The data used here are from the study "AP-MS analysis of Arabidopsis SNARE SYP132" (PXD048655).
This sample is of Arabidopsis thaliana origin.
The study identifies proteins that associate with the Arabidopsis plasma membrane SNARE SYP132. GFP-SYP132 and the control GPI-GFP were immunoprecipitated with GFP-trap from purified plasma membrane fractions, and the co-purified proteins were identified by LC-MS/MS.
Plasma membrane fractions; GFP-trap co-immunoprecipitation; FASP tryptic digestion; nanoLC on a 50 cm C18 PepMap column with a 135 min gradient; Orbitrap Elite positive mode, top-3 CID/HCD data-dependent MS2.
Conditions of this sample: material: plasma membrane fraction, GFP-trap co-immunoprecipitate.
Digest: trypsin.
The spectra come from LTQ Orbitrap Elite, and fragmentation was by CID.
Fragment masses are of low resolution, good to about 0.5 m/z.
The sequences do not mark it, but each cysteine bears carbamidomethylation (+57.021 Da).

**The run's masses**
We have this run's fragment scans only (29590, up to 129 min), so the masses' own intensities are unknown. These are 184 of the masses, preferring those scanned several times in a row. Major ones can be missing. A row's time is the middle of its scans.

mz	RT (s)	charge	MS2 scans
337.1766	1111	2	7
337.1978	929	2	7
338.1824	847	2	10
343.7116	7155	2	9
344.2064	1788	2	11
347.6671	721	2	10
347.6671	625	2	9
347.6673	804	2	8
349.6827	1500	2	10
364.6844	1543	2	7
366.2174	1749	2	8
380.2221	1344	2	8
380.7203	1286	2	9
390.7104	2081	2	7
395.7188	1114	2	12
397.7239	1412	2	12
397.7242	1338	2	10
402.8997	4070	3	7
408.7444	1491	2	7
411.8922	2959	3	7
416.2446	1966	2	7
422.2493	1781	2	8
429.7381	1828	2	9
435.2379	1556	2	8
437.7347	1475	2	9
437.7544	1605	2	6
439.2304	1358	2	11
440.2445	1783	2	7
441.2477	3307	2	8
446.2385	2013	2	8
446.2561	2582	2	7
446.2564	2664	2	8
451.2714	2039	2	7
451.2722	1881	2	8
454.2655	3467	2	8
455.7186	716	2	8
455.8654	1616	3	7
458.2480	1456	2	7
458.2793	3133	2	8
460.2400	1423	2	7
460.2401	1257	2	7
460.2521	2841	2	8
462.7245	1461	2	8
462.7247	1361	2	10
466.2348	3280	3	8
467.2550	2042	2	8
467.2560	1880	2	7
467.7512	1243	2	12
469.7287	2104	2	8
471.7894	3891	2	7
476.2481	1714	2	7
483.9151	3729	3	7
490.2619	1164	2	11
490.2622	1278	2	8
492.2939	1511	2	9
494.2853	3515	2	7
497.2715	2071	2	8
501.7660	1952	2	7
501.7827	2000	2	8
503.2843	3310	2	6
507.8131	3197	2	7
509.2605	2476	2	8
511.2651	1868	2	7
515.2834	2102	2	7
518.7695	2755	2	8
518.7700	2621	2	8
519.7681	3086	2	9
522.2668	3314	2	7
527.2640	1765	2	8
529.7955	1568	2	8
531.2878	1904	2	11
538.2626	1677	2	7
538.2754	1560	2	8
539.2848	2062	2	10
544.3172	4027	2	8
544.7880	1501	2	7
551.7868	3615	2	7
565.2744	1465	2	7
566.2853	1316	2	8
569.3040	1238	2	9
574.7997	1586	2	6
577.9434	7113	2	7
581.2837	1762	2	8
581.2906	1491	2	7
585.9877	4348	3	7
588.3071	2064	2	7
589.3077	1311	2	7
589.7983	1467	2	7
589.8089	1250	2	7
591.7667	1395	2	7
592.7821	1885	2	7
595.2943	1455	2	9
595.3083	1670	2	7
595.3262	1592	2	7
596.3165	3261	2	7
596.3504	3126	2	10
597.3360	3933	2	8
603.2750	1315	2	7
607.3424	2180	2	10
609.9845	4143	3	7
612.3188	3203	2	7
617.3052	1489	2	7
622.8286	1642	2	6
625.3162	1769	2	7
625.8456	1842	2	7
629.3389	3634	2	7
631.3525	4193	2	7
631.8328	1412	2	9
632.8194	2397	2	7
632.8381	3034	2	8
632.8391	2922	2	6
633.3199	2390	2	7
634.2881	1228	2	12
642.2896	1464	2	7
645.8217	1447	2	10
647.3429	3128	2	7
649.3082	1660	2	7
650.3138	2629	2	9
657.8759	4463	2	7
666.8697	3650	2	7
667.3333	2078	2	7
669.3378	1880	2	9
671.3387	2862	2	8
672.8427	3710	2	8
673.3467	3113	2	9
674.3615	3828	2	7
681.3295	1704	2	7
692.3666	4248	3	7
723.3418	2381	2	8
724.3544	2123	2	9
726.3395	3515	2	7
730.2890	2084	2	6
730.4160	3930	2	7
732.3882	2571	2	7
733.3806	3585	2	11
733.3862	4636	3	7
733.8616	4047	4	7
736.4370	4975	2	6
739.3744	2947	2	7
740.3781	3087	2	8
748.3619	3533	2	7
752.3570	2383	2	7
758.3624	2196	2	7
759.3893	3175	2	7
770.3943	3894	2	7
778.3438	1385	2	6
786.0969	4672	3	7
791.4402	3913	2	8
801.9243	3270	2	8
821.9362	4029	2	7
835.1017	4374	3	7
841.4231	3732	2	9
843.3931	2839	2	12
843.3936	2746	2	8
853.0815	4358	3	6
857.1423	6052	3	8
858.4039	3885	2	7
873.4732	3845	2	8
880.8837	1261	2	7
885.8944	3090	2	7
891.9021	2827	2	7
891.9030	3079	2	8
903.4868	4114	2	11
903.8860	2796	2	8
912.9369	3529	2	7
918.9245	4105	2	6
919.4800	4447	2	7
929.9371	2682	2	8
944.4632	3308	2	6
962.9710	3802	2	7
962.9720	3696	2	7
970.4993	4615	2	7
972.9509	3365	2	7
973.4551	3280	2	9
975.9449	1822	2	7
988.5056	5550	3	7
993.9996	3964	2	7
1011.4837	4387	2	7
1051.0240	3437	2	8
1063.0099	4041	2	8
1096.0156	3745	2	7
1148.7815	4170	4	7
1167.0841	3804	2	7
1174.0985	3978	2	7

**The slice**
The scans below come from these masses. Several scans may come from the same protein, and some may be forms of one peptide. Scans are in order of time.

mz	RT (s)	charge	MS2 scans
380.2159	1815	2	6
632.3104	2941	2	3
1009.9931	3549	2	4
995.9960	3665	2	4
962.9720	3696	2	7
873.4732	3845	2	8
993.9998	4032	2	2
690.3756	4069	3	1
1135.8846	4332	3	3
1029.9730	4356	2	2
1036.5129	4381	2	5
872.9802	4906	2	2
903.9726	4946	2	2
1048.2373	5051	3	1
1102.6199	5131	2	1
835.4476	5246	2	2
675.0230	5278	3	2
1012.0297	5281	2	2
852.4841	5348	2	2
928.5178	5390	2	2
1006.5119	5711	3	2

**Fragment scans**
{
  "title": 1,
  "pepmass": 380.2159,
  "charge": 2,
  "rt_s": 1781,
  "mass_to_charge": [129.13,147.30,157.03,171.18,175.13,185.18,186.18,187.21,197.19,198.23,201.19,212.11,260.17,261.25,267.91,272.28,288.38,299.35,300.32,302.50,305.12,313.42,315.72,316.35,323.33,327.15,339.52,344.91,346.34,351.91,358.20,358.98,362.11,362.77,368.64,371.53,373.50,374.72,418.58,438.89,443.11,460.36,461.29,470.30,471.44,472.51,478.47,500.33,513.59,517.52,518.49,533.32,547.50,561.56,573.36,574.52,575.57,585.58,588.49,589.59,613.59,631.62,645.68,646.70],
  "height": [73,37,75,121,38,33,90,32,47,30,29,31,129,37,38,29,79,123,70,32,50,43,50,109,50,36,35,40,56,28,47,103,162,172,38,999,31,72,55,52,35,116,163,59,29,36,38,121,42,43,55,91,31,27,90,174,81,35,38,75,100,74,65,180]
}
Matched peaks:
- y(1), 147.30
- b(2), 185.18
- y(2), 260.17
- a(3), 272.28
- parent-H2O++, 371.53
- y(4), 460.36
- b(5), 500.33
- b(6), 613.59
- y(6), 646.70
Match: IADEAIK
Match confidence: 0.45
Alternative assignments: EGLEALK (0.05); ADDVVLK (0.05); another sequence or form (0.45)

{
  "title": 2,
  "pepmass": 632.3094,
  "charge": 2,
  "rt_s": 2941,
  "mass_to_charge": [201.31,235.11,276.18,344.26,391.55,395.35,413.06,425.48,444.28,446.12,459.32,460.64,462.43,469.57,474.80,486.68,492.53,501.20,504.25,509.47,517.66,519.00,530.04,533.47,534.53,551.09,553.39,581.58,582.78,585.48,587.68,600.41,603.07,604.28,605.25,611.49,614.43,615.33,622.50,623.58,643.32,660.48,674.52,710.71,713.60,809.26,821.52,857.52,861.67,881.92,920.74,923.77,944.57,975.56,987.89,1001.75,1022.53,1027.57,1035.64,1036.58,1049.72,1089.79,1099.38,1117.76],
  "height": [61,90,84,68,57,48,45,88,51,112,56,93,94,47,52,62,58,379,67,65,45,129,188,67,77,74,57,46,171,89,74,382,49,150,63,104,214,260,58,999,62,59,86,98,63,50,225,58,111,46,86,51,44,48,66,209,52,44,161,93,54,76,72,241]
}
Matched peaks: no ion series assigned
Match: no reliable match

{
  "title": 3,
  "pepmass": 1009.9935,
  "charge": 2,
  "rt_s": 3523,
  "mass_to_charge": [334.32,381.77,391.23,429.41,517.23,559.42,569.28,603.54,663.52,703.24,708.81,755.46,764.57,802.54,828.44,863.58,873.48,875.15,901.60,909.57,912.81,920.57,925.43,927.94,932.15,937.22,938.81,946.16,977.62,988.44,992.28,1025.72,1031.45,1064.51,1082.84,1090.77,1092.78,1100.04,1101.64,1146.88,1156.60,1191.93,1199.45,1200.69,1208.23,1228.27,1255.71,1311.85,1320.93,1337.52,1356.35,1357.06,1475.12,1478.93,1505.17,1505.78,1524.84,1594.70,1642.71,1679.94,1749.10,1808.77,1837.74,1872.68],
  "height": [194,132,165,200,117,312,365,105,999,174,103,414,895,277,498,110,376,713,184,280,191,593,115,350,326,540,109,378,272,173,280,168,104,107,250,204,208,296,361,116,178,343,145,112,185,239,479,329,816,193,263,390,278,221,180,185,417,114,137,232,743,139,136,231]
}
Matched peaks:
- b(5)-NH3, 569.28
- y(6), 663.52
- y(7), 764.57
- b(7), 828.44
- y(8), 863.58
- y(16)++, 875.15
- b(8)-H2O, 909.57
- y(9), 920.57
- y(17)++, 932.15
- y(10), 977.62
- b(9)-NH3, 1025.72
- y(11), 1092.78
- b(11), 1156.60
- y(12), 1191.93
- b(12), 1255.71
- y(13), 1320.93
- b(15), 1524.84
- y(16), 1749.10
Match: GVNPW(diox)IEVDGGVTPANAYK
Match confidence: 0.85
Alternative assignments: another sequence or form (0.15)

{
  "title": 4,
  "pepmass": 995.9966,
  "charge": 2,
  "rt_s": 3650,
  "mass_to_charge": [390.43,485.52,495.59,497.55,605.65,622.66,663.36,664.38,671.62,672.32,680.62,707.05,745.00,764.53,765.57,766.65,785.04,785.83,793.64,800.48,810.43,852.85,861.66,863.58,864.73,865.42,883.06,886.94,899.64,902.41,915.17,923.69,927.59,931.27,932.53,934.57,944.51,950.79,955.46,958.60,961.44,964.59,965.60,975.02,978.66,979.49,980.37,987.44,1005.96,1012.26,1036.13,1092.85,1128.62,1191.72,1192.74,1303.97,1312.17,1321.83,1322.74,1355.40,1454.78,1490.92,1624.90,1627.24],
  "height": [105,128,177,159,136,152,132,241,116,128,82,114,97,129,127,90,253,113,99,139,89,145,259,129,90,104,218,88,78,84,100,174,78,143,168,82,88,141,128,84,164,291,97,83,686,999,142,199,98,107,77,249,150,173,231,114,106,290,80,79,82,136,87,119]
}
Matched peaks: no ion series assigned
Match: no reliable match

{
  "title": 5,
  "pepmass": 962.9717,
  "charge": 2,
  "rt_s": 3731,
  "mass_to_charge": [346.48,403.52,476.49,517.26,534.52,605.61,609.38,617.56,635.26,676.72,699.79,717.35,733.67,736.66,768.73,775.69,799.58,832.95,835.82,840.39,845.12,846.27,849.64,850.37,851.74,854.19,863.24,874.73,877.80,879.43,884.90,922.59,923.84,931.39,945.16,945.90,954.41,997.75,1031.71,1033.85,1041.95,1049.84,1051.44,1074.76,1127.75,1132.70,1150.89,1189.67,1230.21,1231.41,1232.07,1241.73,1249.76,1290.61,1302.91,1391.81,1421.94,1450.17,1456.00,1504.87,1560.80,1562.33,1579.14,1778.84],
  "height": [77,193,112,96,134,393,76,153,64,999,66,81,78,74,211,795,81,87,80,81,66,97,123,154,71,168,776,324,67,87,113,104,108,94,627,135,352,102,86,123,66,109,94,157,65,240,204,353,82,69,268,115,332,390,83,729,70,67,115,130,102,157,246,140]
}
Matched peaks:
- b(3)-H2O, 346.48
- b(4)-H2O, 403.52
- y(4), 476.49
- b(5), 534.52
- y(5), 605.61
- b(6)-H2O, 617.56
- y(6), 676.72
- b(7), 736.66
- y(7), 775.69
- b(8), 851.74
- y(16)-H2O++, 854.19
- y(16)++, 863.24
- y(8), 874.73
- y(9), 945.90
- parent-H2O++, 954.41
- y(10), 1074.76
- b(11)-H2O, 1132.70
- b(11), 1150.89
- y(11), 1189.67
- b(12), 1249.76
- y(12), 1290.61
- b(13)-H2O, 1302.91
- y(13), 1391.81
- a(14), 1421.94
- b(14), 1450.17
- y(14), 1504.87
- b(15), 1579.14
- b(17), 1778.84
Match: SIYGLTTDEAVVAEEEAK
Match confidence: 0.99

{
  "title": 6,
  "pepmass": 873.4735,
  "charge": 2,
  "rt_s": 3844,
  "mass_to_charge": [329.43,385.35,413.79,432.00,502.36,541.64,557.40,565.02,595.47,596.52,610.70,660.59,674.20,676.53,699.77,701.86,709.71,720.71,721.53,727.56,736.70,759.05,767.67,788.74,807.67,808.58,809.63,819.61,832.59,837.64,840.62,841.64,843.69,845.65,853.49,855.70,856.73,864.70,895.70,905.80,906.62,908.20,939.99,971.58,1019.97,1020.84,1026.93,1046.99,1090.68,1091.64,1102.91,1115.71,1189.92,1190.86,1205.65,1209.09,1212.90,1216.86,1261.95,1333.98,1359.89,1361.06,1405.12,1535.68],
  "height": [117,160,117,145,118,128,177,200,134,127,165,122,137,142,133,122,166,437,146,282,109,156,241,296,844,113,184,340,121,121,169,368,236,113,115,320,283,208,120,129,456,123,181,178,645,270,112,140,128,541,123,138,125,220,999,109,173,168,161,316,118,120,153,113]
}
Matched peaks:
- a(4), 385.35
- b(6), 541.64
- b(8), 727.56
- y(8), 736.70
- y(17)++, 767.67
- y(9), 807.67
- y(9) isotope, 808.58
- b(9), 840.62
- parent-H2O++, 864.70
- y(10), 906.62
- y(11), 1019.97
- y(11) isotope, 1020.84
- y(12), 1090.68
- y(13), 1205.65
- y(15), 1333.98
- y(16), 1405.12
Match: VIEAGAN(deam)ALVAGSAVFGAK
Match confidence: 0.95

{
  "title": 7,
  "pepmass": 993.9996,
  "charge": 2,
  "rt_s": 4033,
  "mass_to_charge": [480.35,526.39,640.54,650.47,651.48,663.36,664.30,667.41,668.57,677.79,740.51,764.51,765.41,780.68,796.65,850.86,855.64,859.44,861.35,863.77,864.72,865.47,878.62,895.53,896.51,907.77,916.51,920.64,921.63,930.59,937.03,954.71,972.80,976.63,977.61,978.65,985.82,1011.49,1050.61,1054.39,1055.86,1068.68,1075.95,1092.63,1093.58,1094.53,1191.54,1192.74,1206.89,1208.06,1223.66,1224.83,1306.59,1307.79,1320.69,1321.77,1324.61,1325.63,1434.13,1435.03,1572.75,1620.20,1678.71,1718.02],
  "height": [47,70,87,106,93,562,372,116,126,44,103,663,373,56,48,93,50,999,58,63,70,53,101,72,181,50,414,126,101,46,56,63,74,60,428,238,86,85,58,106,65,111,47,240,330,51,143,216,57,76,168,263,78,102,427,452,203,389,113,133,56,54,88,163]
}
Against scan 3, this peptide measures about 31.99 Da lighter. Recurring here: that scan's y(6), y(7), y(9), y(10), y(11), y(12) and y(13). Moved by the same mass: that scan's b(7) to 796.65, b(12) to 1223.66.
Matched peaks:
- y(10)-H2O++, 480.35
- a(5), 526.39
- b(6)-NH3, 650.47
- y(6), 663.36
- b(6), 667.41
- y(7), 764.51
- y(7) isotope, 765.41
- b(7), 796.65
- b(8)-NH3, 878.62
- b(8), 895.53
- y(9), 920.64
- y(10), 977.61
- y(10) isotope, 978.65
- b(10)-NH3, 1050.61
- y(11), 1092.63
- y(12), 1191.54
- b(12), 1223.66
- b(13)-H2O, 1306.59
- b(13)-NH3, 1307.79
- y(13), 1320.69
- b(13), 1324.61
Match: GVNPWIEVDGGVTPANAYK
Match confidence: 0.99

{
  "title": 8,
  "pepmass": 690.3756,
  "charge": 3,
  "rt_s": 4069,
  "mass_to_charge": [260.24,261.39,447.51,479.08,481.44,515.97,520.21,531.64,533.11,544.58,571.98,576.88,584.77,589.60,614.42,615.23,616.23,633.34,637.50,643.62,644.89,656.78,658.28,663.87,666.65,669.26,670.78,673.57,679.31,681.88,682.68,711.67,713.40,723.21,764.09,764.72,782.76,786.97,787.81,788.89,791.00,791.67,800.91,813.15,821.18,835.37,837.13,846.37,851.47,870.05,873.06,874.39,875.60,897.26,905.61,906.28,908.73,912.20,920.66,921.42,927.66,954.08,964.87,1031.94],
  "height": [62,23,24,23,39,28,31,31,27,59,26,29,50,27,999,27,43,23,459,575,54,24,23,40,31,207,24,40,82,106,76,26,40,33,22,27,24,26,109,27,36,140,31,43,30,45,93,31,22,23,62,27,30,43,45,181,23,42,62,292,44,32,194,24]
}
Matched peaks: no ion series assigned
Match: unidentified

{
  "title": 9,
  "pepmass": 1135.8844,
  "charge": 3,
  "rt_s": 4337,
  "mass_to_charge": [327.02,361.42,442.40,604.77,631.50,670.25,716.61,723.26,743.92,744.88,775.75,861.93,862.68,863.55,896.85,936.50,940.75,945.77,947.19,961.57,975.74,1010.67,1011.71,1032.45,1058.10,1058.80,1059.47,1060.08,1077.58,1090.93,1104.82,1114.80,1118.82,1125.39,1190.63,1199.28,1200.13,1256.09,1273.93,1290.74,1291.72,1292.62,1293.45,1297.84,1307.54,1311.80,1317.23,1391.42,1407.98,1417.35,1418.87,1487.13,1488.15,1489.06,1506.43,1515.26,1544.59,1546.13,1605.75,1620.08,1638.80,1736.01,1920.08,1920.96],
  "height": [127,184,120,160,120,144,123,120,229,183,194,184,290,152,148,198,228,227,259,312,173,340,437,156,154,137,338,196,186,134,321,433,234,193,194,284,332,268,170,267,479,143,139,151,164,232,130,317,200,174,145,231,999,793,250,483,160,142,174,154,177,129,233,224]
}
Matched peaks:
- y(3), 361.42
- y(7), 775.75
- y(8), 862.68
- y(8) isotope, 863.55
- b(16)++, 896.85
- y(9), 975.74
- b(9), 1010.67
- b(20)++, 1058.80
- y(12), 1290.74
- b(18), 1920.08
- b(18) isotope, 1920.96
Match: YRPSSAYNAPFYTTN(deam)GGAPVSNNISSLTIGER
Match confidence: 0.30
Alternative assignments: YRPSSAYNAPFYTTNGGAPVSNN(deam)ISSLTIGER (0.30); YRPSSAYN(deam)APFYTTNGGAPVSNNISSLTIGER (0.20); YRPSSAYNAPFYTTNGGAPVSN(deam)NISSLTIGER (0.05); another sequence or form (0.15)

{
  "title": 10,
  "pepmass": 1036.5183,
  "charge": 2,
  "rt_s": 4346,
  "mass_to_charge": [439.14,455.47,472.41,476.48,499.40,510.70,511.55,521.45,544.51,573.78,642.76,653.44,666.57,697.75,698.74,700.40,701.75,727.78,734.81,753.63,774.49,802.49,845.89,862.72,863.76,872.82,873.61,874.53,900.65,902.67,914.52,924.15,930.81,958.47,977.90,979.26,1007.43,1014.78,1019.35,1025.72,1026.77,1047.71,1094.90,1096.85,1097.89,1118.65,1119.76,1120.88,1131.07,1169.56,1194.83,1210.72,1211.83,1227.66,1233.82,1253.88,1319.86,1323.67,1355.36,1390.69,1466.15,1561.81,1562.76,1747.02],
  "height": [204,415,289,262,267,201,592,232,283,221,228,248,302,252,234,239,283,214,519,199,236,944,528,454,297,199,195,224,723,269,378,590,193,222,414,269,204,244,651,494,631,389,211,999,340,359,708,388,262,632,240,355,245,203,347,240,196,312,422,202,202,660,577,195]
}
Matched peaks:
- b(5), 511.55
- b(7)-NH3, 666.57
- y(5), 700.40
- y(15)++, 845.89
- y(7), 900.65
- b(11), 1025.72
- y(8), 1047.71
- y(9), 1118.65
- b(13)-H2O, 1253.88
- y(14), 1561.81
- y(14) isotope, 1562.76
- y(16), 1747.02
Match: ILVGQGN(deam)DGVAFVTFEYNK
Match confidence: 0.45
Alternative assignments: another sequence or form (0.55)

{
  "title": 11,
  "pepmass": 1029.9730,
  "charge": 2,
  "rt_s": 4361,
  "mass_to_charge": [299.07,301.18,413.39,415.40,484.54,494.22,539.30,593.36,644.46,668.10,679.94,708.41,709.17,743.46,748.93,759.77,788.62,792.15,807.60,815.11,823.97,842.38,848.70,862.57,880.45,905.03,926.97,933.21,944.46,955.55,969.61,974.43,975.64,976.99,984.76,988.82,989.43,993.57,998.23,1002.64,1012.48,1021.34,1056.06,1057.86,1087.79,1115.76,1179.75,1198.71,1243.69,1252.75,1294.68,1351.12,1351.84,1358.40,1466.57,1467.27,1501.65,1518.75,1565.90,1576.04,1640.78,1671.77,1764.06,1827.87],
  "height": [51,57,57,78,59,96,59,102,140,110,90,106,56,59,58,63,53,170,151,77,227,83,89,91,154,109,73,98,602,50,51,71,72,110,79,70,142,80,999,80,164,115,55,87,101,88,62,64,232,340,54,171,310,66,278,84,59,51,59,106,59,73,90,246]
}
Matched peaks:
- b(4), 413.39
- b(5), 484.54
- y(4), 494.22
- y(5), 593.36
- y(11)++, 679.94
- y(6), 708.41
- y(7), 807.60
- y(14)-H2O++, 815.11
- y(14)++, 823.97
- y(15)++, 880.45
- y(8), 944.46
- b(9), 1002.64
- parent-H2O++, 1021.34
- y(9), 1057.86
- b(10), 1115.76
- y(10), 1243.69
- b(11), 1252.75
- b(12), 1351.84
- b(13), 1466.57
- y(12)-NH3, 1501.65
- y(12), 1518.75
- b(14), 1565.90
- y(13), 1576.04
- b(16), 1827.87
Match: AVELAGCDWIHVDVM(ox)DGR
Match confidence: 0.99

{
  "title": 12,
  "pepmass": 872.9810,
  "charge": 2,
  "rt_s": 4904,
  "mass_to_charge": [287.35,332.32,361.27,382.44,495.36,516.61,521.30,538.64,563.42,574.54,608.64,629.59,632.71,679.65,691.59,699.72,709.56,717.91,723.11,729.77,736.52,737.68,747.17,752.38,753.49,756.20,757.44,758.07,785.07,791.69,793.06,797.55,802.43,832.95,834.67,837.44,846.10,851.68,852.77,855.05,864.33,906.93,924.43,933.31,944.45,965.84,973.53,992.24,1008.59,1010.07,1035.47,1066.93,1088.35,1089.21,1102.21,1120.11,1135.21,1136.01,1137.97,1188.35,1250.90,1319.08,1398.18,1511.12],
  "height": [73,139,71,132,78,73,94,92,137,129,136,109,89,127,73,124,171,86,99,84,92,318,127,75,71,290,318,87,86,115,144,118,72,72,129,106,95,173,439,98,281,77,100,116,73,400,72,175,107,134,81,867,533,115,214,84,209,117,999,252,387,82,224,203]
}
Matched peaks:
- b(4), 495.36
- b(5), 608.64
- y(5)-H2O, 632.71
- b(6), 679.65
- y(12)++, 699.72
- y(6), 737.68
- y(13)++, 756.20
- y(7)-H2O, 834.67
- y(7), 852.77
- parent-H2O++, 864.33
- y(8), 965.84
- y(9), 1066.93
- y(10), 1137.97
- y(11), 1250.90
- y(12), 1398.18
- y(13), 1511.12
Match: YALFLATLDSEFVKK
Match confidence: 0.99

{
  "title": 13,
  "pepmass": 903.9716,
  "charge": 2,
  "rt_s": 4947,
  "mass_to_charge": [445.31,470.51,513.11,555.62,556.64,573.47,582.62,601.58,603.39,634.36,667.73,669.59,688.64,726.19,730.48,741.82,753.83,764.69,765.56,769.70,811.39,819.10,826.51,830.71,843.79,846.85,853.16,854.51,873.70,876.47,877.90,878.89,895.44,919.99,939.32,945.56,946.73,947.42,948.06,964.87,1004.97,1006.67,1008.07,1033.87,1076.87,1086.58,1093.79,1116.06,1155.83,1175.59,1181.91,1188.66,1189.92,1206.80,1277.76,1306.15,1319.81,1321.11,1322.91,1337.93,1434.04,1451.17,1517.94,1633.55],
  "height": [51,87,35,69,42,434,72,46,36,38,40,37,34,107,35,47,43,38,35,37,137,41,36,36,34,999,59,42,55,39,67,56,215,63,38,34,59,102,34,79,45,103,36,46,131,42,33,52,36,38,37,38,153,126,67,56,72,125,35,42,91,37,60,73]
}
Matched peaks:
- b(5), 470.51
- y(4), 573.47
- b(6), 601.58
- y(10)++, 669.59
- y(5), 688.64
- y(11)++, 726.19
- y(13)++, 811.39
- y(14)++, 846.85
- parent-H2O++, 895.44
- y(7)-H2O, 946.73
- b(9), 1006.67
- y(8), 1093.79
- y(9)-NH3, 1189.92
- y(9), 1206.80
- y(10)-H2O, 1319.81
- y(10), 1337.93
- y(11)-NH3, 1434.04
Match: DAAVLMIEYIDEIRR
Match confidence: 0.99

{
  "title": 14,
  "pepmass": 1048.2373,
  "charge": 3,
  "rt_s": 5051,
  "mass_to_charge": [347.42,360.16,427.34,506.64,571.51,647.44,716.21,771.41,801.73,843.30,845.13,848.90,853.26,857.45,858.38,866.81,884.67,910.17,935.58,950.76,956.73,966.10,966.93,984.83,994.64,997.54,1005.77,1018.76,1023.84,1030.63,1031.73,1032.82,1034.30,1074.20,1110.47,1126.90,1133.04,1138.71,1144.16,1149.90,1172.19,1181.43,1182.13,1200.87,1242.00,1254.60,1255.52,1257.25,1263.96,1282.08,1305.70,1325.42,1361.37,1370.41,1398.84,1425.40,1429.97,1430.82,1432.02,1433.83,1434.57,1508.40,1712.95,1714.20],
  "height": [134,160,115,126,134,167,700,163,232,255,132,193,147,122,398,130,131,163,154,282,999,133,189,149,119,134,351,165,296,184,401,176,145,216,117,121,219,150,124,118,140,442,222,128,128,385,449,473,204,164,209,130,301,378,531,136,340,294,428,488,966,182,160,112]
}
Matched peaks:
- y(13)++, 716.21
- y(8), 857.45
- y(17)++, 966.10
- b(18)++, 997.54
- y(18)++, 1023.84
- y(19)++, 1074.20
- y(21)-H2O++, 1172.19
- y(21)++, 1181.43
- y(22)++, 1254.60
- y(23)++, 1305.70
- y(26)++, 1433.83
- b(15), 1712.95
Match: YLAGETFTLTDLHHIPAIQ(deam)YLLGTPTKK
Match confidence: 0.80
Alternative assignments: another sequence or form (0.20)

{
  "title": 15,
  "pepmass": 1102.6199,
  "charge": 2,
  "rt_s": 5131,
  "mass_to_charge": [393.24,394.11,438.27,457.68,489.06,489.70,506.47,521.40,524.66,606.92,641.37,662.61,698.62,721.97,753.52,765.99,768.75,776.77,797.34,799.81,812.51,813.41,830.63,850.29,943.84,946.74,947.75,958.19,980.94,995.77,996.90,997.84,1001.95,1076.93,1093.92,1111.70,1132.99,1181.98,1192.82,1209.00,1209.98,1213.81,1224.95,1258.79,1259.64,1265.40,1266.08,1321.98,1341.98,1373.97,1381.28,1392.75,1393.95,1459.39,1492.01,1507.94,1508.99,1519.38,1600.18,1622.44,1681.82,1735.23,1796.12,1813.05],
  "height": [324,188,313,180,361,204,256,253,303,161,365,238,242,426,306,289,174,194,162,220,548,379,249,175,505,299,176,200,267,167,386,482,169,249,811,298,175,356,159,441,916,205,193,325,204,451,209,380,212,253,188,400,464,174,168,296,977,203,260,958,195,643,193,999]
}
Matched peaks:
- y(3), 393.24
- y(4), 506.47
- b(7), 812.51
- b(15)++, 850.29
- y(8), 946.74
- y(8) isotope, 947.75
- b(9), 996.90
- b(10), 1111.70
- y(10), 1209.00
- b(11), 1258.79
- b(11) isotope, 1259.64
- y(11), 1321.98
- y(12), 1392.75
- y(13), 1507.94
- b(14), 1600.18
Match: KLNDLLDALDFNQVVIFVK
Match confidence: 0.99

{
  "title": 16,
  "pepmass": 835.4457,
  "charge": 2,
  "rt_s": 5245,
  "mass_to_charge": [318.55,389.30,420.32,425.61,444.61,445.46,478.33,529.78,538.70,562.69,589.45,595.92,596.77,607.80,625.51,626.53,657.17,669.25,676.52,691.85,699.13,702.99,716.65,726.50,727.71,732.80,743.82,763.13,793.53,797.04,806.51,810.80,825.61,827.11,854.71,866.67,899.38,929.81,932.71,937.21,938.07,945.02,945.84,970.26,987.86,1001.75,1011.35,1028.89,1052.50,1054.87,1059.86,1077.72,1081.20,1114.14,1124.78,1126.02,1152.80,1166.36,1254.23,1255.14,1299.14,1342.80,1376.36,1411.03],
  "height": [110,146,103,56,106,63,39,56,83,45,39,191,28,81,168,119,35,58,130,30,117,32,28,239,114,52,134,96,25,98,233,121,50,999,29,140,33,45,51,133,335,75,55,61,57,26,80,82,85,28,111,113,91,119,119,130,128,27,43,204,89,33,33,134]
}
Matched peaks:
- b(3), 318.55
- a(4), 389.30
- a(6), 589.45
- y(5), 625.51
- y(6), 726.50
- y(7), 825.61
- y(10), 1124.78
Match: IFGVEAEVVTSLMFK
Match confidence: 0.95

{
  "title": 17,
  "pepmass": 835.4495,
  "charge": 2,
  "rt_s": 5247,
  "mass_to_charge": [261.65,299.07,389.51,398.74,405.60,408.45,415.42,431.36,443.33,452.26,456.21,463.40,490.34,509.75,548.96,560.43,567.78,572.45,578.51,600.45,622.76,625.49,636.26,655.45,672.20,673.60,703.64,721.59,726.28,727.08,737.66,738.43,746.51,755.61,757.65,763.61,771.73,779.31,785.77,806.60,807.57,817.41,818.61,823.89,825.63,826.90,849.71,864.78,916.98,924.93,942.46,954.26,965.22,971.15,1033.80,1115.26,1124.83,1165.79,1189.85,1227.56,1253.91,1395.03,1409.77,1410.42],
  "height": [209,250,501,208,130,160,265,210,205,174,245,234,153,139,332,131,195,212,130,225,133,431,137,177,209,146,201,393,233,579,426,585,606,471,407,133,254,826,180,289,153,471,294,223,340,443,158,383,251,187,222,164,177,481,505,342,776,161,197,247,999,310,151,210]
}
Same precursor as scan 16 and at about the same time. Shared peaks include scan 16's y(5), y(7) and y(10).
Matched peaks:
- b(6)-NH3, 600.45
- y(5), 625.49
- b(7), 746.51
- y(14)++, 779.31
- y(7), 825.63
- parent-H2O++, 826.90
- y(10), 1124.83
- y(11), 1253.91
- y(13), 1409.77
Match: IFGVEAEVVTSLMFK
Match confidence: 0.99

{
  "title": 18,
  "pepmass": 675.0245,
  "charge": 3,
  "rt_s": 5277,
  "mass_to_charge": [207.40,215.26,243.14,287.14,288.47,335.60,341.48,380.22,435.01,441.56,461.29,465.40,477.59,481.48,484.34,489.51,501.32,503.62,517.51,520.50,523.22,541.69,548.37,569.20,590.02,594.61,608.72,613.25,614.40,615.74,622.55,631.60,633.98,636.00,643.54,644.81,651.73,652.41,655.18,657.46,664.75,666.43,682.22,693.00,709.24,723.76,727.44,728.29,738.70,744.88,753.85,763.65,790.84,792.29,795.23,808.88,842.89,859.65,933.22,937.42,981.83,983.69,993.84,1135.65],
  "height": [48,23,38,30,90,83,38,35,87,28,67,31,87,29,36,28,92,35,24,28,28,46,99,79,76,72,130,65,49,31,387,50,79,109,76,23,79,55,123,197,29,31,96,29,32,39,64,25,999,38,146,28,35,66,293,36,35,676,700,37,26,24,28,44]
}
Matched peaks:
- b(5), 548.37
- y(11)++, 608.72
- y(16)+++, 622.55
- b(11)++, 636.00
- y(12)++, 682.22
- y(13)++, 738.70
- y(14)++, 795.23
- y(15)++, 859.65
- y(16)++, 933.22
Match: ASFELIFAFDEVISLGHK
Match confidence: 0.99

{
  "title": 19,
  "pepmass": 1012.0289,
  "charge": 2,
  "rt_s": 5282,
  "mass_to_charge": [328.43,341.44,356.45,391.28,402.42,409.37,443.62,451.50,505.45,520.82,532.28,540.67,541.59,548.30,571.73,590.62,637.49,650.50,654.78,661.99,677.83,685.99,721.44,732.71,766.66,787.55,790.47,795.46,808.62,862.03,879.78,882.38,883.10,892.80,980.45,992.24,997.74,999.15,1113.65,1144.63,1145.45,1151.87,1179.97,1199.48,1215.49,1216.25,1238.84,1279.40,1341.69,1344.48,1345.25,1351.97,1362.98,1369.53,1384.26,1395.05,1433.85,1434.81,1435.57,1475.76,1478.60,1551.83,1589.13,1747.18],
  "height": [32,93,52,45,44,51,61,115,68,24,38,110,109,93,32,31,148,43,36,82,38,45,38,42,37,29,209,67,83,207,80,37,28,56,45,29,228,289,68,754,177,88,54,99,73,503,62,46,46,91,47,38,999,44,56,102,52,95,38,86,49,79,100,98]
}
Matched peaks:
- y(3), 341.44
- b(5), 548.30
- y(6)-NH3, 637.49
- y(6), 654.78
- b(7)-H2O, 790.47
- b(7), 808.62
- b(8), 879.78
- y(9), 997.74
- y(10), 1144.63
- y(10) isotope, 1145.45
- b(12)-H2O, 1351.97
- y(12), 1362.98
- y(13), 1475.76
- b(14)-H2O, 1551.83
- y(14), 1589.13
Match: ASFELIFAFDEVISLGHK
Match confidence: 0.99

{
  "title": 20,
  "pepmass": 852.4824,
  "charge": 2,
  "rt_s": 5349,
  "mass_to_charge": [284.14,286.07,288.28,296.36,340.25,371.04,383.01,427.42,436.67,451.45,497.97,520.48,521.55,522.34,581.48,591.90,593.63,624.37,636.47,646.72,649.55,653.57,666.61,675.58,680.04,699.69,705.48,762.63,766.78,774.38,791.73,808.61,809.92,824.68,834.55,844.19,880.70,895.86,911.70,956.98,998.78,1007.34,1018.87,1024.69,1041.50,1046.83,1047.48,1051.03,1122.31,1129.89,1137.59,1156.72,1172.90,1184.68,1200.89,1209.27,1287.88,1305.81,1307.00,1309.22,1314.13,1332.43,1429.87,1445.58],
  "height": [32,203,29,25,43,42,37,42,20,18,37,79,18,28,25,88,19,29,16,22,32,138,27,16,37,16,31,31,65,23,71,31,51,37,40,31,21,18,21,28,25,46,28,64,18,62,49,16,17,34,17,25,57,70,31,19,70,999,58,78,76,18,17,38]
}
Matched peaks:
- b(3), 286.07
- y(4), 520.48
- y(4) isotope, 521.55
- y(11)++, 653.57
- y(8), 1024.69
- a(11), 1156.72
- b(11), 1184.68
- y(11)-H2O, 1287.88
- y(11), 1305.81
- y(11) isotope, 1307.00
Match: IGDIPAIEEFVFLKL
Match confidence: 0.99

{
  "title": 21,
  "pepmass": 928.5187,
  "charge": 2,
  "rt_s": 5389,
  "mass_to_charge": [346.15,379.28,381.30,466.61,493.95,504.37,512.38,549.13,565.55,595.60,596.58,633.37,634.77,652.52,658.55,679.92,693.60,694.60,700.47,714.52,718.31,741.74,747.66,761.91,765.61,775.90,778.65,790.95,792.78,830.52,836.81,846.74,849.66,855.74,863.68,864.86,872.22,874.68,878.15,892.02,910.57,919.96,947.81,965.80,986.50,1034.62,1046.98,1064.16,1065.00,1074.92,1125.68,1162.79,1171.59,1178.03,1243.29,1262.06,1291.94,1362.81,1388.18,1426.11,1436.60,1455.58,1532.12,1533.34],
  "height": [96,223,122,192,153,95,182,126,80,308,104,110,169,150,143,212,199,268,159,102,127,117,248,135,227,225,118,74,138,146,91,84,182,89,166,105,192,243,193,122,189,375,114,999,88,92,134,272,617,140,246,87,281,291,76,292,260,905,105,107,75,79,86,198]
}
Matched peaks:
- y(3), 379.28
- b(4), 381.30
- a(5), 466.61
- b(6), 565.55
- y(5), 595.60
- y(5) isotope, 596.58
- y(6), 694.60
- y(7)-H2O, 747.66
- y(7), 765.61
- b(8)-NH3, 775.90
- b(8), 792.78
- y(8), 836.81
- y(17)++, 872.22
- parent-H2O++, 919.96
- y(9), 965.80
- y(10), 1065.00
- b(11)-NH3, 1074.92
- b(12), 1162.79
- y(11), 1178.03
- b(13), 1262.06
- y(12), 1291.94
- y(13), 1362.81
Match: LPLGLANLVEAAVSEGFR
Match confidence: 0.99

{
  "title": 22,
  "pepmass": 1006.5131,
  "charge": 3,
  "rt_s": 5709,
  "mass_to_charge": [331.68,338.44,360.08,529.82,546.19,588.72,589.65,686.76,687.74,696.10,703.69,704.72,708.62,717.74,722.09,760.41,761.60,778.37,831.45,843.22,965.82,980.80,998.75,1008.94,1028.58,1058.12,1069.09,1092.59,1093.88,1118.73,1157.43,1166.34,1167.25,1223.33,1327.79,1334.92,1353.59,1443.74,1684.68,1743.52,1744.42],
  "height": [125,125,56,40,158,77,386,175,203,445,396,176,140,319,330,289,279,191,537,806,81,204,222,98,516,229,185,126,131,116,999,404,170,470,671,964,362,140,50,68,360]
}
Matched peaks:
- y(2), 338.44
- y(4), 588.72
- b(5), 687.74
- y(5), 703.69
- y(5) isotope, 704.72
- b(11)++, 722.09
- y(6), 760.41
- y(7), 831.45
- b(13)++, 843.22
- b(8), 1092.59
- y(19)-H2O++, 1157.43
- y(19)++, 1166.34
- b(13), 1684.68
Match: (pyro)-QYLWLFEEHNVLEYLILAGDHLYR
Match confidence: 0.90

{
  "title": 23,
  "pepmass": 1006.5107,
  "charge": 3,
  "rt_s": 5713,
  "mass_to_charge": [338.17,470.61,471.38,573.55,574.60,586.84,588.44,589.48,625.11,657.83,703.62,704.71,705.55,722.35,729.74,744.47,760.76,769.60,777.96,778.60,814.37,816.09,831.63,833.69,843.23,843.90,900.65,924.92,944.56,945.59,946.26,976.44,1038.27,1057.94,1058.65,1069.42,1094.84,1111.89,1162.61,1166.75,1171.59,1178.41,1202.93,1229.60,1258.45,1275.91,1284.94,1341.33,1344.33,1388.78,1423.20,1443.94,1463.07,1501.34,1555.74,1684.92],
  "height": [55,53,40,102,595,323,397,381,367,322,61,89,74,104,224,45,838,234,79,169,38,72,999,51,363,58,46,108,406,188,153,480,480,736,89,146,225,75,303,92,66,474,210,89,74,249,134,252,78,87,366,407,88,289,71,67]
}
The same precursor as scan 22 and at about the same time. Shared peaks include that scan's b(13), b(13)++, y(4), y(5), y(6) and y(7).
Matched peaks:
- b(4), 574.60
- y(4), 588.44
- y(5), 703.62
- y(6), 760.76
- b(12)-H2O++, 769.60
- b(12)++, 778.60
- y(7), 831.63
- b(13)++, 843.23
- b(14)++, 924.92
- y(8), 944.56
- y(8) isotope, 945.59
- y(9), 1057.94
- b(9), 1229.60
- y(12), 1463.07
- b(13), 1684.92
Match: (pyro)-QYLWLFEEHNVLEYLILAGDHLYR
Match confidence: 0.99

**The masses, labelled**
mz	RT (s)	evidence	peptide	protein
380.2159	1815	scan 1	IADEAIK (only a guess)	-
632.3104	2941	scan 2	no label	-
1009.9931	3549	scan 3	GVNPW(diox)IEVDGGVTPANAYK	RPE
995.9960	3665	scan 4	no label	-
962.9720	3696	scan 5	SIYGLTTDEAVVAEEEAK	GSTF2
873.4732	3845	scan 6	VIEAGAN(deam)ALVAGSAVFGAK	RPE
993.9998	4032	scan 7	GVNPWIEVDGGVTPANAYK	RPE
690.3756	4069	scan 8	no label	-
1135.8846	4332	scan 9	YRPSSAYNAPFYTTN(deam)GGAPVSNNISSLTIGER (site uncertain)	CAT3
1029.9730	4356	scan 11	AVELAGCDWIHVDVM(ox)DGR	RPE
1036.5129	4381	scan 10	ILVGQGN(deam)DGVAFVTFEYNK (only a guess)	MBP1 (or a close relative), if the peptide is right
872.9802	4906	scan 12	YALFLATLDSEFVKK	GGP1
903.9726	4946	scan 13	DAAVLMIEYIDEIRR	LYSA2 (or a close relative)
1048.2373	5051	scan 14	YLAGETFTLTDLHHIPAIQ(deam)YLLGTPTKK (uncertain)	GSTF2, if the peptide is right
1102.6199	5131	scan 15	KLNDLLDALDFNQVVIFVK	RH56 (or a close relative)
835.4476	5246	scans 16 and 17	IFGVEAEVVTSLMFK	MBP1
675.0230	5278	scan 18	ASFELIFAFDEVISLGHK	At5g05010
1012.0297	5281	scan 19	ASFELIFAFDEVISLGHK	At5g05010
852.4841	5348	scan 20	IGDIPAIEEFVFLKL	PGDH3
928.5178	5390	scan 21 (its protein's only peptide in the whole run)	LPLGLANLVEAAVSEGFR	NUDT7 (rests on one peptide)
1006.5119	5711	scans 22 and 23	(pyro)-QYLWLFEEHNVLEYLILAGDHLYR	APS1

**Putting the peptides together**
- Scans 3, 6, 7 and 11: 3 peptides of Ribulose-5-phosphate-3-epimerase, chloroplastic (RPE, Q9SAU2). These scans cover residues 78-95 and 224-261 of its 281 residues.